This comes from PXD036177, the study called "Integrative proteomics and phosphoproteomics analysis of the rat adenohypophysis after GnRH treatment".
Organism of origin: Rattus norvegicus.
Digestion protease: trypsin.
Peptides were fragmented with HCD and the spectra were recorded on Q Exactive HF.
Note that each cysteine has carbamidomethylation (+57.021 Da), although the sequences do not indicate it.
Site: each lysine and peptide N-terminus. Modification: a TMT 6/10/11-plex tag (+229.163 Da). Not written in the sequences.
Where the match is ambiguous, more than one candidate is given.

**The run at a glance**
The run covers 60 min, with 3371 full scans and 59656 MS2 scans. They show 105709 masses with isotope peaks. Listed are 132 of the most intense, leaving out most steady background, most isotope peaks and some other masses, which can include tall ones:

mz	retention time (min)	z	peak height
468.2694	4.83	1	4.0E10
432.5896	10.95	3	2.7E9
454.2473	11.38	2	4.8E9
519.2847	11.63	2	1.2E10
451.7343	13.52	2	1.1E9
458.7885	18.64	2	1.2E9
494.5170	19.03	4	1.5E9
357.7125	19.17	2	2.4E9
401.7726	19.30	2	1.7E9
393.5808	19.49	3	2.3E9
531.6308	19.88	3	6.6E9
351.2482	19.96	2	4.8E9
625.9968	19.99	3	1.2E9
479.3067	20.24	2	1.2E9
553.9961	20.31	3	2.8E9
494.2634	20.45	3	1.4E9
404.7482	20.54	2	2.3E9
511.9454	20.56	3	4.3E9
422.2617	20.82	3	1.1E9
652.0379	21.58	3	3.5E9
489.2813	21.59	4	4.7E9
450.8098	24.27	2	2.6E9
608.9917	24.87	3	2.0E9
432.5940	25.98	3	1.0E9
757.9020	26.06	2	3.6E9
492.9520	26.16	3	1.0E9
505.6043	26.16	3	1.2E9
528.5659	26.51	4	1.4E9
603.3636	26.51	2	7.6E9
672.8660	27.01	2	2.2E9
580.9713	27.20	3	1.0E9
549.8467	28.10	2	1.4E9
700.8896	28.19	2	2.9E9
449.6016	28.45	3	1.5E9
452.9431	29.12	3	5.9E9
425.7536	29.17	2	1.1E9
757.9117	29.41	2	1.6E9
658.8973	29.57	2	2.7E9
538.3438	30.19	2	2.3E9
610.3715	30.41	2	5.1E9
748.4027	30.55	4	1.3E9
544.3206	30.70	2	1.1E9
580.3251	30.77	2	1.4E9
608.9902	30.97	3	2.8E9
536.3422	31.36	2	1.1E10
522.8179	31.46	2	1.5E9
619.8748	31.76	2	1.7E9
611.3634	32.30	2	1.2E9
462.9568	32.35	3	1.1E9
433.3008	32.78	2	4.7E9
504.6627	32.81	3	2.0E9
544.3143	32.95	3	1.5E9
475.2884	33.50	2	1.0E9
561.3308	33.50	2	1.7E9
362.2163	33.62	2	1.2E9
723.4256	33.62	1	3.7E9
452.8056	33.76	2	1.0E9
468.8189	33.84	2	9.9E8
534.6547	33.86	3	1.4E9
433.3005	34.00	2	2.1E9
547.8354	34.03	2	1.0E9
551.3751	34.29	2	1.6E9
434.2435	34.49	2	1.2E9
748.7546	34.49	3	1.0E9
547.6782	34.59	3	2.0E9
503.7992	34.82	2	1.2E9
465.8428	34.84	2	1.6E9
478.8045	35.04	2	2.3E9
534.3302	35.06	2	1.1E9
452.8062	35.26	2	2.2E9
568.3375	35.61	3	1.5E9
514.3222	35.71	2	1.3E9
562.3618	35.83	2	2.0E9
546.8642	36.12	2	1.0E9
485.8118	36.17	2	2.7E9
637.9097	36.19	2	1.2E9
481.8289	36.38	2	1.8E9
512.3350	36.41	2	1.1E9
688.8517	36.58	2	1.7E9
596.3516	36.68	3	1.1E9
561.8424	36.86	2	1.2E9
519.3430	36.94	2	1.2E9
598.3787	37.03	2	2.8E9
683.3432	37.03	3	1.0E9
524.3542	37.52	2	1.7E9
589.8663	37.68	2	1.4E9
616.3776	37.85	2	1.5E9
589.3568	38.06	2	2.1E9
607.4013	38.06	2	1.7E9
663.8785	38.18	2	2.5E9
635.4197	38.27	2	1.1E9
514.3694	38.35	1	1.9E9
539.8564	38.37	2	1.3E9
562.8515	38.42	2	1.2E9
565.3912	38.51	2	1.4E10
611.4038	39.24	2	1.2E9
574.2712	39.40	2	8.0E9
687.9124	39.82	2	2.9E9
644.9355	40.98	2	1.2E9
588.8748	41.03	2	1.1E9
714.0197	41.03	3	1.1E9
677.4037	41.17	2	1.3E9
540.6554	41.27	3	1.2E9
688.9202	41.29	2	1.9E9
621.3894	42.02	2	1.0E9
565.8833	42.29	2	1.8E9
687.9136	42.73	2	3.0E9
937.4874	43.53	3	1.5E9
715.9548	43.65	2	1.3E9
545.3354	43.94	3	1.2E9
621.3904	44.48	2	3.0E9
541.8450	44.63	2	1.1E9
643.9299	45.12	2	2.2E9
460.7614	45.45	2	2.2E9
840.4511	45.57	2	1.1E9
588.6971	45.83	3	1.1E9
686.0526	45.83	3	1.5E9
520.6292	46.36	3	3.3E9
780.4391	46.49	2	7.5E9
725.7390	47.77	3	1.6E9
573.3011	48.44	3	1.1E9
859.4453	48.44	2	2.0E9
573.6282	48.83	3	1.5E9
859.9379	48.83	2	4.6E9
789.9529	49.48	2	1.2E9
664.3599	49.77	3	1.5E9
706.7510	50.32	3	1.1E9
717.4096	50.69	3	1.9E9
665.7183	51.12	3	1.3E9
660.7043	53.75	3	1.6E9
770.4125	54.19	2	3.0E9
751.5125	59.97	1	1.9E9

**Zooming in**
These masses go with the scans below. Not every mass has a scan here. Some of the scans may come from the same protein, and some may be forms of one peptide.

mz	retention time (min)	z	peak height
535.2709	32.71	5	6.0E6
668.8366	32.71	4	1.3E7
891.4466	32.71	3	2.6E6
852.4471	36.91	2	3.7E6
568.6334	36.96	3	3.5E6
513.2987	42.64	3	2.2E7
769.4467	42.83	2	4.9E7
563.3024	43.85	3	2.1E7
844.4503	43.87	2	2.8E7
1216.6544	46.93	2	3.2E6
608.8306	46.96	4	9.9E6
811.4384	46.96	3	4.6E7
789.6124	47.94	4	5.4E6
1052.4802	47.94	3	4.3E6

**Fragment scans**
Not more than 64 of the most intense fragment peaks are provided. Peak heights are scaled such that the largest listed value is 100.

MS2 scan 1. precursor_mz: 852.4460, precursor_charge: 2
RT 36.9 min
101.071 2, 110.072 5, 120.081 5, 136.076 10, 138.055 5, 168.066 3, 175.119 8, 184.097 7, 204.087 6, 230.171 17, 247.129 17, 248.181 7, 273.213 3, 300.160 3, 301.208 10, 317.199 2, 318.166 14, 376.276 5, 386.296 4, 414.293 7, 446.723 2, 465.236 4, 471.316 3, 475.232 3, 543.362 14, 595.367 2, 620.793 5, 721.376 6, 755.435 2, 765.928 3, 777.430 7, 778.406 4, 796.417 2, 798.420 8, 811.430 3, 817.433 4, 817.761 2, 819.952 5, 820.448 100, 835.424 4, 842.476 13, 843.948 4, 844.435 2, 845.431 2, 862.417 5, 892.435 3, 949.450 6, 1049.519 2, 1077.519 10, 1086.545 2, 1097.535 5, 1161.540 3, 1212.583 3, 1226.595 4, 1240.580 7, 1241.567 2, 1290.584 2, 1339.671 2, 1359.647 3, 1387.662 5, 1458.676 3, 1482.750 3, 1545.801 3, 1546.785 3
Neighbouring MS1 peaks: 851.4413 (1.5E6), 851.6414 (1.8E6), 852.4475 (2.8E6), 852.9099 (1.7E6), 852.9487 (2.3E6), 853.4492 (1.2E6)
Suggested sequence: AIGM[+15.9949]EDSPDLLAAR, very high, 99%
Protein: Asparagine synthetase [glutamine-hydrolyzing] (Asns, P49088)
Peaks accounted for:
m/z 820.45: precursor-CH4SO++
m/z 230.17: cleaved tag
m/z 543.36: y5
m/z 842.48: y8
m/z 301.21: b1
m/z 798.42: b6-CH4SO
m/z 175.12: y1
m/z 414.29: b2
m/z 949.45: b7
m/z 1097.54: b9-CH4SO
m/z 862.42: b6
m/z 386.30: a2
m/z 1161.54: b9
m/z 471.32: b3
m/z 273.21: a1
m/z 1086.55: y10
m/z 755.44: y7

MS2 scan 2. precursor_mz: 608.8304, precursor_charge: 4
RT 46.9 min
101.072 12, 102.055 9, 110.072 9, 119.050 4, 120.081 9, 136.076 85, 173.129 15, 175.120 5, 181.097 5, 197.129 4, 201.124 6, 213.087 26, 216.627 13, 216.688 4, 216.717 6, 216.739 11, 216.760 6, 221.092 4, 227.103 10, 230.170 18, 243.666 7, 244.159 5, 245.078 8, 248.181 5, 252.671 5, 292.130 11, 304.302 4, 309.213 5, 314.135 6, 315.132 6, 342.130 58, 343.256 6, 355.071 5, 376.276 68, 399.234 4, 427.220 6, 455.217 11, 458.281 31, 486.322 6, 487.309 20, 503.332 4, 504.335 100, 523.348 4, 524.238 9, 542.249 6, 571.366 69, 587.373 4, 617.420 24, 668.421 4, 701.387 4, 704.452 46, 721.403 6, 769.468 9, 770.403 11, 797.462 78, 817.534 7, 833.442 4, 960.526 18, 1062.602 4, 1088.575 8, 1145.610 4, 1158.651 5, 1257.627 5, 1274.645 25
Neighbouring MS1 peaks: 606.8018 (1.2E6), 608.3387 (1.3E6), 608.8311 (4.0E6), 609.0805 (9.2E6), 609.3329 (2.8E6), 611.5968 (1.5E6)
Suggested sequence: IDLPEYQGEPDEISIQK, very high, 99%
Protein: Inosine triphosphate pyrophosphatase (Itpa, D3ZW55)
Peaks accounted for:
m/z 504.34: y2
m/z 136.08: imm(Y)
m/z 797.46: b5
m/z 571.37: b3
m/z 376.28: y1
m/z 342.13: internal-EPD
m/z 704.45: y4
m/z 458.28: b2
m/z 213.09: internal-PD
m/z 1274.65: b9
m/z 617.42: y3
m/z 487.31: y2-NH3
m/z 230.17: cleaved tag
m/z 960.53: b6
m/z 173.13: internal-IS-CO
m/z 101.07: imm(Q)
m/z 455.22: internal-DLPE
m/z 292.13: internal-YQ
m/z 227.10: internal-PE
m/z 102.06: imm(E)
m/z 769.47: a5
m/z 245.08: internal-DE
m/z 1088.58: b7
m/z 817.53: y5
m/z 315.13: internal-QGE
m/z 486.32: y2-H2O
m/z 542.25: internal-PDEIS
m/z 343.26: b1
m/z 201.12: internal-IS
m/z 252.67: y2++
m/z 1158.65: y8
m/z 309.21: y3++
m/z 244.16: y2-NH3++
m/z 1257.63: b9-NH3
m/z 1145.61: b8
m/z 668.42: b4

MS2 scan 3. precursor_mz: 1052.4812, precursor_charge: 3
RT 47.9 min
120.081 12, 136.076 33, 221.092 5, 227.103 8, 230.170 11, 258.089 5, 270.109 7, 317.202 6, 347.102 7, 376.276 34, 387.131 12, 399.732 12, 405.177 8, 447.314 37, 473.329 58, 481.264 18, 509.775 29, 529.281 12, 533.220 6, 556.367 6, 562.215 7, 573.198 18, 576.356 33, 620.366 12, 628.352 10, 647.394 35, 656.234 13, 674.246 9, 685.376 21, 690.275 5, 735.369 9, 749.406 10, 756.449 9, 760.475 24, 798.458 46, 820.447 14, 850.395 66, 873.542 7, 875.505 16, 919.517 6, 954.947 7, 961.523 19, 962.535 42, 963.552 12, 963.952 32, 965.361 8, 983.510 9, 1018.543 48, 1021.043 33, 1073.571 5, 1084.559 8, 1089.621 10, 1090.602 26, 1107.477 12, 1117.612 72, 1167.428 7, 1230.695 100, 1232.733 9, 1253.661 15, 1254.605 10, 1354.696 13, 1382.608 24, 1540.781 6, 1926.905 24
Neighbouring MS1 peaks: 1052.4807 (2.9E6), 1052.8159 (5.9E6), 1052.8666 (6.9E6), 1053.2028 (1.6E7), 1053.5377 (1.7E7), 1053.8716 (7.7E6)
Suggested sequence: DFGWDPCFQPDGYEQTYAEM[+15.9949]PK, very high, 99%
Protein: Inosine triphosphate pyrophosphatase (Itpa, D3ZW55)
Peaks accounted for:
m/z 850.40: b5
m/z 473.33: y2
m/z 376.28: y1
m/z 136.08: imm(Y)
m/z 1382.61: b9
m/z 820.45: y5
m/z 120.08: imm(F)
m/z 1107.48: b7
m/z 620.37: y3
m/z 230.17: cleaved tag
m/z 749.41: y4
m/z 735.37: b4
m/z 983.51: y6
m/z 756.45: y5-CH4SO
m/z 1084.56: y7
m/z 562.22: internal-PDGYE
m/z 270.11: internal-PDG
m/z 556.37: y3-CH4SO
m/z 533.22: internal-PCFQ
m/z 317.20: a1
m/z 919.52: y6-CH4SO
m/z 690.28: internal-PDGYEQ
Likely interfering peptide: SPDVGLYGVIPECGETYQSDLAEAK, 3+, precursor 1052.87. Ions: y2 447.31, b3 529.28, y3 576.36, b4 628.35, y4 647.39, b5 685.38, y5 760.48, b6 798.46, y6 875.51, b7 961.52, y7 962.54, b8 1018.54, y8 1090.60, b9 1117.61, b10 1230.70, y9 1253.66, y12 1540.78, y15 1926.91

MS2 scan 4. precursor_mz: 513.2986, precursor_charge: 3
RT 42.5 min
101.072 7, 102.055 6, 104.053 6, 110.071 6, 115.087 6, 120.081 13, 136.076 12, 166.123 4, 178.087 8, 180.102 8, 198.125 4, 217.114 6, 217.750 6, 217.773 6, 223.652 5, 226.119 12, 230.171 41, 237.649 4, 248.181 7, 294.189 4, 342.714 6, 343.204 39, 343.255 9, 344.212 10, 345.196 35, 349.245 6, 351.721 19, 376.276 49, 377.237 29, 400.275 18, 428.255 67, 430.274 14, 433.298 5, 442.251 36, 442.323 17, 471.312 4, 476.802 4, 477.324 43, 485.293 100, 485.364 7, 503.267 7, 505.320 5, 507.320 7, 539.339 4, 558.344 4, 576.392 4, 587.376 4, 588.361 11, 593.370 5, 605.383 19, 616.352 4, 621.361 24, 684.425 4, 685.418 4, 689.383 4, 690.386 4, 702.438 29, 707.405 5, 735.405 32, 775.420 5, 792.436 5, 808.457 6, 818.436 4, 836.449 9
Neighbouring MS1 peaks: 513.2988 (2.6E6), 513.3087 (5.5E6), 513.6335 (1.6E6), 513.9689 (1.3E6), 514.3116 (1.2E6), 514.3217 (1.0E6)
Suggested sequence: FPFNTPQTK, very high, 99%
Protein: Asparagine synthetase [glutamine-hydrolyzing] (Asns, P49088)
Peaks accounted for:
m/z 376.28: y1
m/z 477.32: y2
m/z 230.17: cleaved tag
m/z 735.41: b4
m/z 702.44: y4
m/z 377.24: b1
m/z 621.36: b3
m/z 351.72: y4++
m/z 605.38: y3
m/z 120.08: imm(F)
m/z 588.36: y3-NH3
m/z 836.45: b5
m/z 101.07: imm(Q)
m/z 342.71: y4-H2O++
m/z 808.46: a5
m/z 349.25: a1
m/z 593.37: a3
m/z 707.41: a4
m/z 684.43: y4-H2O
m/z 818.44: b5-H2O
m/z 587.38: y3-H2O
m/z 294.19: y3-H2O++

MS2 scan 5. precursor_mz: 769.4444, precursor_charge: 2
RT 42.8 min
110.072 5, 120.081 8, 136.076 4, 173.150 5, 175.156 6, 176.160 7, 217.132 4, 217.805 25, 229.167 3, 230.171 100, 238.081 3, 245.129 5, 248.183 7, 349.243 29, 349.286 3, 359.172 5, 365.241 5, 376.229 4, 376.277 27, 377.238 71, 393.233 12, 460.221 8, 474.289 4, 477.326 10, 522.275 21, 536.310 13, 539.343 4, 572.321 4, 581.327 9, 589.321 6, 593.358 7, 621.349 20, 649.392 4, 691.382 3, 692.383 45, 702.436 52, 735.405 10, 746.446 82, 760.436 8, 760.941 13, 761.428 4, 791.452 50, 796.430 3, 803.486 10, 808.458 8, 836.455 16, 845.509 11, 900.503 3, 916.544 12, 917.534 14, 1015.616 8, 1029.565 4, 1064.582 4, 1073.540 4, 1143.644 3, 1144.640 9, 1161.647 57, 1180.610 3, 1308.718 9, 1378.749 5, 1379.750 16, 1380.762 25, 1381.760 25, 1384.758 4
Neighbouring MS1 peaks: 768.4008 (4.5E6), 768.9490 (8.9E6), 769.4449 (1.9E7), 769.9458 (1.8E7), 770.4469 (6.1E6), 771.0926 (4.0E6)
Same neutral mass as scan 4, in a different charge state and at about the same time. Shared peaks include that scan's b1, b4, b5, y1, y2 and y4.
Suggested sequence: FPFNTPQTK, very high, 99%
Protein: Asparagine synthetase [glutamine-hydrolyzing] (Asns, P49088)
Peaks accounted for:
m/z 230.17: cleaved tag
m/z 377.24: b1
m/z 1161.65: y8
m/z 702.44: y4
m/z 349.24: a1
m/z 376.28: y1
m/z 836.46: b5
m/z 917.53: y6
m/z 760.94: precursor-NH3++
m/z 735.41: b4
m/z 803.49: y5
m/z 477.33: y2
m/z 581.33: y8++
m/z 760.44: precursor-H2O++
m/z 120.08: imm(F)
m/z 460.22: internal-PFNT
m/z 808.46: a5
m/z 593.36: a3
m/z 245.13: internal-PF
m/z 359.17: internal-PFN
m/z 1064.58: y7
m/z 572.32: y8-H2O++
m/z 474.29: b2
m/z 217.13: internal-PF-CO
m/z 1143.64: y8-H2O
m/z 900.50: y6-NH3

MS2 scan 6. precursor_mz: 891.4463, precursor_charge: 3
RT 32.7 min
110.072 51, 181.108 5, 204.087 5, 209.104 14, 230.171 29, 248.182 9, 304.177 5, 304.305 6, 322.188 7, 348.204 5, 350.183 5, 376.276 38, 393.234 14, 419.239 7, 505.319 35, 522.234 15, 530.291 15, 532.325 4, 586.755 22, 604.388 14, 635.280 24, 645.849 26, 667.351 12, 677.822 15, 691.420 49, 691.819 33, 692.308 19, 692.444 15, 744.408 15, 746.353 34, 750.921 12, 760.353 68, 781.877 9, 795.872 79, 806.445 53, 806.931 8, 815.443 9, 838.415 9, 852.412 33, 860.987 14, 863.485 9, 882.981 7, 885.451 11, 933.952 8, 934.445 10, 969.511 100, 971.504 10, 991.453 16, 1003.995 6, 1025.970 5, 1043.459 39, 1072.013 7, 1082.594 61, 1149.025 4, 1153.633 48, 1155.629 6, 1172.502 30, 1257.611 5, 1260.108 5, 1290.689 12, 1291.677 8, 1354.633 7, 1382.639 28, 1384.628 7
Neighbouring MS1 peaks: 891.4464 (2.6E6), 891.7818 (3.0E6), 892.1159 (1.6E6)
Suggested sequence: YHHCTDEPLHAIYDSVEK, very high, 99%
Protein: Asparagine synthetase [glutamine-hydrolyzing] (Asns, P49088)
Peaks accounted for:
m/z 969.51: y6
m/z 795.87: b11++
m/z 760.35: b10++
m/z 1082.59: y7
m/z 806.45: y5
m/z 110.07: imm(H)
m/z 691.42: y4
m/z 1153.63: y8
m/z 1043.46: b6
m/z 376.28: y1
m/z 505.32: y2
m/z 691.82: b9++
m/z 852.41: b12++
m/z 1172.50: b7
m/z 230.17: cleaved tag
m/z 1382.64: b9
m/z 645.85: y9++
m/z 635.28: b8++
m/z 586.76: b7++
m/z 991.45: b14++
m/z 522.23: b6++
m/z 530.29: b2
m/z 393.23: b1
m/z 209.10: internal-HA
m/z 604.39: y3
m/z 750.92: y11++
m/z 667.35: b3
m/z 1290.69: y9
m/z 934.45: b13++ isotope
m/z 815.44: y12++
m/z 806.93: y12-NH3++
m/z 933.95: b13++
m/z 1072.01: y16++
m/z 322.19: internal-LHA
m/z 419.24: internal-PLHA
m/z 1025.97: b15-H2O++
m/z 181.11: internal-HA-CO
m/z 348.20: internal-PLH
m/z 1149.03: b17++
m/z 532.33: internal-PLHAI

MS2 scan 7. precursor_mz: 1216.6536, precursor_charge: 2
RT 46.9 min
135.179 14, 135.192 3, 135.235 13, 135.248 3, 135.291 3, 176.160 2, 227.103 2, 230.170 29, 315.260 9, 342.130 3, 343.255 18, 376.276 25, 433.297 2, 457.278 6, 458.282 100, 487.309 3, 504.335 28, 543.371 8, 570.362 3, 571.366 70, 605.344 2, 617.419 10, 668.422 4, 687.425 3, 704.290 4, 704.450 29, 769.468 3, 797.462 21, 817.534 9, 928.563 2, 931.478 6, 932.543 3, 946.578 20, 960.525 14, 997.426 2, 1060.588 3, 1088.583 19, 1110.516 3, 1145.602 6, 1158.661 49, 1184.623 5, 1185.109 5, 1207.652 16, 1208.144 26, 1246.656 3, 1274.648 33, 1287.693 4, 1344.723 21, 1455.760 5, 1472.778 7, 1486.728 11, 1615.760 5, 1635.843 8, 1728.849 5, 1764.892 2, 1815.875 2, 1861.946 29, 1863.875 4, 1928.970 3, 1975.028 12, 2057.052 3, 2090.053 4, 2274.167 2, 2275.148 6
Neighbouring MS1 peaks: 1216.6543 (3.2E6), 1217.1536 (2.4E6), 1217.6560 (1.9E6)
Same neutral mass as scan 2, at another charge and at about the same time. Shared peaks include that scan's b8, b9, y1, y2, y3, y4, y5 and y8.
Suggested sequence: IDLPEYQGEPDEISIQK, very high, 99%
Protein: Inosine triphosphate pyrophosphatase (Itpa, D3ZW55)
Peaks accounted for:
m/z 458.28: b2
m/z 571.37: b3
m/z 1158.66: y8
m/z 1274.65: b9
m/z 1861.95: y14
m/z 704.45: y4
m/z 230.17: cleaved tag
m/z 504.34: y2
m/z 1208.14: precursor-NH3++
m/z 376.28: y1
m/z 1344.72: y10
m/z 797.46: b5
m/z 946.58: y6
m/z 1088.58: b7
m/z 343.26: b1
m/z 1207.65: precursor-H2O++
m/z 960.53: b6
m/z 1975.03: y15
m/z 1486.73: b11
m/z 617.42: y3
m/z 817.53: y5
m/z 315.26: a1
m/z 543.37: a3
m/z 1635.84: y12
m/z 1472.78: y11
m/z 931.48: y14++
m/z 1145.60: b8
m/z 1455.76: y11-NH3
m/z 1615.76: b12
m/z 1728.85: b13
m/z 2090.05: y16
m/z 1287.69: y9
m/z 668.42: b4
m/z 704.29: internal-PEYQGE
m/z 1246.66: a9
m/z 487.31: y2-NH3
m/z 1060.59: a7
m/z 342.13: internal-EPD
m/z 769.47: a5
m/z 687.43: y4-NH3
m/z 1928.97: b15
m/z 227.10: internal-PE
m/z 1764.89: y13
m/z 1815.88: b14
m/z 928.56: y6-H2O

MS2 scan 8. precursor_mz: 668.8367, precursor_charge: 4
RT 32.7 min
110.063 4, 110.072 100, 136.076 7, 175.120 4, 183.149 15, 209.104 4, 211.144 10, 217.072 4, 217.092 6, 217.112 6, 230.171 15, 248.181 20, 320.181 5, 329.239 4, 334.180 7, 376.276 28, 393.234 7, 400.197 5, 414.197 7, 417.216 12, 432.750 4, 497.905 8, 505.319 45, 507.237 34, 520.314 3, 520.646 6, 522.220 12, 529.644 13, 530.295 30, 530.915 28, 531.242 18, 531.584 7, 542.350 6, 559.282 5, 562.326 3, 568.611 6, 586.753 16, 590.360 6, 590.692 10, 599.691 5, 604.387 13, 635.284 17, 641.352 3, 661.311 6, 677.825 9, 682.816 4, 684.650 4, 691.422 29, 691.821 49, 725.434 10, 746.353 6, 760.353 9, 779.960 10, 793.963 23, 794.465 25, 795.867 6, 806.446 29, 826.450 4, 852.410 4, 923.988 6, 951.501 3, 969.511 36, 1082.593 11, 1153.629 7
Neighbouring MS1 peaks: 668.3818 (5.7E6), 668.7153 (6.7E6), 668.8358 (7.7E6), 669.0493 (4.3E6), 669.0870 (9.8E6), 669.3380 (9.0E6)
The same neutral mass as scan 6, at another charge and at about the same time. Recurring here: scan 6's y1, y2, y3, y4, y5, y6, y7 and y8.
Suggested sequence: YHHCTDEPLHAIYDSVEK, very high, 99%
Protein: Asparagine synthetase [glutamine-hydrolyzing] (Asns, P49088)
Peaks accounted for:
m/z 110.07: imm(H)
m/z 691.82: b9++
m/z 505.32: y2
m/z 969.51: y6
m/z 507.24: b10+++
m/z 530.30: b2
m/z 691.42: y4
m/z 806.45: y5
m/z 530.92: b11+++
m/z 376.28: y1
m/z 635.28: b8++
m/z 586.75: b7++
m/z 183.15: internal-PL-CO
m/z 230.17: cleaved tag
m/z 604.39: y3
m/z 1082.59: y7
m/z 211.14: internal-PL
m/z 760.35: b10++
m/z 334.18: b3++
m/z 1153.63: y8
m/z 393.23: b1
m/z 414.20: b4++
m/z 136.08: imm(Y)
m/z 661.31: b14+++
m/z 795.87: b11++
m/z 568.61: b12+++
m/z 852.41: b12++
m/z 209.10: internal-HA
m/z 682.82: b9-H2O++
m/z 951.50: y6-H2O

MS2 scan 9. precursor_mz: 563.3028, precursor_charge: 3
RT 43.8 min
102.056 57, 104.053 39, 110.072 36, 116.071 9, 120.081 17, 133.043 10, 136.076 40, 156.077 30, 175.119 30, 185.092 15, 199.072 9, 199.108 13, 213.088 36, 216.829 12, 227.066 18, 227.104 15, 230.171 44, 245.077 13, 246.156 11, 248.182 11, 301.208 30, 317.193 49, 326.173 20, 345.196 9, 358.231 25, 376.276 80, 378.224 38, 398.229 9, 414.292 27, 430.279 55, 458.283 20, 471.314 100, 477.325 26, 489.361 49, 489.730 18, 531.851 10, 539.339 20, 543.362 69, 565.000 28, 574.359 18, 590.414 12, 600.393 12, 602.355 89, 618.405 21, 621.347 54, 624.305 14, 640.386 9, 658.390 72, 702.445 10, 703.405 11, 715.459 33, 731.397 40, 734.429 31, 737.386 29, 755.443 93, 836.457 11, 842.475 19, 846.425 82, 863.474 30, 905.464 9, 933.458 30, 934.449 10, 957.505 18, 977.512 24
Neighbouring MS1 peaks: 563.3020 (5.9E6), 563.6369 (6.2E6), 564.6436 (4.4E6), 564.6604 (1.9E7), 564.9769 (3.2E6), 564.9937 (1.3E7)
Compared with scan 1, the neutral mass is about 15.99 Da lighter. The peaks in common include scan 1's b1, b2, b3, y1, y5, y7 and y8. Moved by the same mass: that scan's b6 to 846.43, b7 to 933.46.
Suggested sequence: AIGMEDSPDLLAAR, very high, 99%
Protein: Asparagine synthetase [glutamine-hydrolyzing] (Asns, P49088)
Peaks accounted for:
m/z 471.31: b3
m/z 755.44: y7
m/z 602.36: b4
m/z 846.43: b6
m/z 658.39: y6
m/z 543.36: y5
m/z 102.06: imm(E)
m/z 430.28: y4
m/z 317.19: y3
m/z 230.17: cleaved tag
m/z 731.40: b5
m/z 104.05: imm(M)
m/z 378.22: y7++
m/z 213.09: internal-PD
m/z 301.21: b1
m/z 933.46: b7
m/z 175.12: y1
m/z 414.29: b2
m/z 326.17: internal-PDL
m/z 842.48: y8
m/z 574.36: a4
m/z 227.07: internal-ED-H2O
m/z 957.51: y9
m/z 185.09: internal-SP
m/z 245.08: internal-ED
m/z 246.16: y2
m/z 703.41: a5
m/z 905.46: a7

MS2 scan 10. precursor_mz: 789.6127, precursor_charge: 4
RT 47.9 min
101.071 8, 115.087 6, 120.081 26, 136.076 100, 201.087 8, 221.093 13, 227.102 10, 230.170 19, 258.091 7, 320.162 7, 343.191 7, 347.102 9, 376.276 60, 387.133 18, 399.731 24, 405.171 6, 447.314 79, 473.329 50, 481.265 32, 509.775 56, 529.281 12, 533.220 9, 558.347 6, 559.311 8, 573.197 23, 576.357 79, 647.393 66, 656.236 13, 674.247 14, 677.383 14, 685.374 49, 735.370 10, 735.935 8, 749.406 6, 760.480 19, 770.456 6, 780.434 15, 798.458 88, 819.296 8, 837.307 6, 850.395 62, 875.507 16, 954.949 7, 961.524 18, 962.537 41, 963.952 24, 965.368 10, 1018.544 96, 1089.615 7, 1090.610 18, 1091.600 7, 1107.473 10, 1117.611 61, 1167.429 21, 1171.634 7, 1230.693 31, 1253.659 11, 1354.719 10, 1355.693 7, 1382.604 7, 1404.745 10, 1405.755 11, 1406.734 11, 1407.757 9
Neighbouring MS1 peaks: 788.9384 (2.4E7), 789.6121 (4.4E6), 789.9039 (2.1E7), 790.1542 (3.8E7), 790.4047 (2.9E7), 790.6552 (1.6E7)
The same neutral mass as scan 3, at another charge and at about the same time. Recurring here: that scan's b4, b5, b7, b9, y1, y2 and y4.
Suggested sequence: DFGWDPCFQPDGYEQTYAEM[+15.9949]PK, high, 90%
Protein: Inosine triphosphate pyrophosphatase (Itpa, D3ZW55)
Peaks accounted for:
m/z 136.08: imm(Y)
m/z 850.40: b5
m/z 376.28: y1
m/z 473.33: y2
m/z 120.08: imm(F)
m/z 230.17: cleaved tag
m/z 1107.47: b7
m/z 735.37: b4
m/z 533.22: internal-PCFQ
m/z 101.07: imm(Q)
m/z 1382.60: b9
m/z 749.41: y4
Likely interfering peptide: SPDVGLYGVIPECGETYQSDLAEAK, 4+, precursor 789.90. Ions: y2 447.31, b3 529.28, y3 576.36, y4 647.39, b5 685.37, y5 760.48, b6 798.46, y6 875.51, b7 961.52, y7 962.54, b8 1018.54, b9 1117.61, b10 1230.69, y9 1253.66

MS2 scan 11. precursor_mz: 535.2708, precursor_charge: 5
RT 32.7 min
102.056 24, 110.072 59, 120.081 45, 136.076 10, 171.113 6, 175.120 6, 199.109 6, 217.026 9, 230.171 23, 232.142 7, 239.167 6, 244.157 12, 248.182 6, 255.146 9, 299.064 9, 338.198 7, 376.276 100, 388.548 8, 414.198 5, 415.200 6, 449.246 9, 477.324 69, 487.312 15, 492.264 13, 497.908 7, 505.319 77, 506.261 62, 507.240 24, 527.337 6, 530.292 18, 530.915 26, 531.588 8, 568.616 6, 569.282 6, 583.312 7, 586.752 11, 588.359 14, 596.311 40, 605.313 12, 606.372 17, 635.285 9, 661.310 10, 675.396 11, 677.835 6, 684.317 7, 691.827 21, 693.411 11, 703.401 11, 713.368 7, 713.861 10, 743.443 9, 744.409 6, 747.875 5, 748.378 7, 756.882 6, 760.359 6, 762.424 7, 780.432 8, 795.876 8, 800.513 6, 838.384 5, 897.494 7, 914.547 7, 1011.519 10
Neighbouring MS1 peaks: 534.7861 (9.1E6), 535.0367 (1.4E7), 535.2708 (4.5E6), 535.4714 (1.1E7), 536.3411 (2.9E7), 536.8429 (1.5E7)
Same neutral mass as scan 8, at another charge and at about the same time. Recurring here: scan 8's b10++, b10+++, b11++, b11+++, b12+++, b14+++, y1 and y2.
Suggested sequence: YHHCTDEPLHAIYDSVEK, very high, 99%
Protein: Asparagine synthetase [glutamine-hydrolyzing] (Asns, P49088)
Peaks accounted for:
m/z 376.28: y1
m/z 505.32: y2
m/z 110.07: imm(H)
m/z 530.92: b11+++
m/z 507.24: b10+++
m/z 102.06: imm(E)
m/z 230.17: cleaved tag
m/z 691.83: b9++
m/z 530.29: b2
m/z 487.31: y2-H2O
m/z 244.16: y2-H2O++
m/z 586.75: b7++
m/z 661.31: b14+++
m/z 136.08: imm(Y)
m/z 635.29: b8++
m/z 795.88: b11++
m/z 568.62: b12+++
m/z 760.36: b10++
m/z 414.20: b4++

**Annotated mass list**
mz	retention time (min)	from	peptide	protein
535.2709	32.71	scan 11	YHHCTDEPLHAIYDSVEK	Asns
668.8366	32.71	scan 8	YHHCTDEPLHAIYDSVEK	Asns
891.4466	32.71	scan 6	YHHCTDEPLHAIYDSVEK	Asns
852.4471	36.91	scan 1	AIGM[+15.9949]EDSPDLLAAR	Asns
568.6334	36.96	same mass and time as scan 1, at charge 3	AIGM[+15.9949]EDSPDLLAAR	Asns
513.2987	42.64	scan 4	FPFNTPQTK	Asns
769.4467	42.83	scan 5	FPFNTPQTK	Asns
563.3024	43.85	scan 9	AIGMEDSPDLLAAR	Asns
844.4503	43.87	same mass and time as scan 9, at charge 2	AIGMEDSPDLLAAR	Asns
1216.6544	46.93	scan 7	IDLPEYQGEPDEISIQK	Itpa
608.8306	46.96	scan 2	IDLPEYQGEPDEISIQK	Itpa
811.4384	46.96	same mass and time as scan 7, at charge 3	IDLPEYQGEPDEISIQK	Itpa
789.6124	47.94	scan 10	DFGWDPCFQPDGYEQTYAEM[+15.9949]PK	Itpa
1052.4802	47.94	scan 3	DFGWDPCFQPDGYEQTYAEM[+15.9949]PK	Itpa

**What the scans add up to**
- Scans 1, 4, 5, 6, 8, 9 and 11: 3 peptides of Asparagine synthetase [glutamine-hydrolyzing] (Asns, P49088). These scans cover residues 204-221, 287-300 and 505-513 of its 561 residues.
- Scans 2, 3, 7 and 10: 2 peptides of Inosine triphosphate pyrophosphatase (Itpa, D3ZW55). These scans cover residues 40-56 and 148-169 of its 198 residues.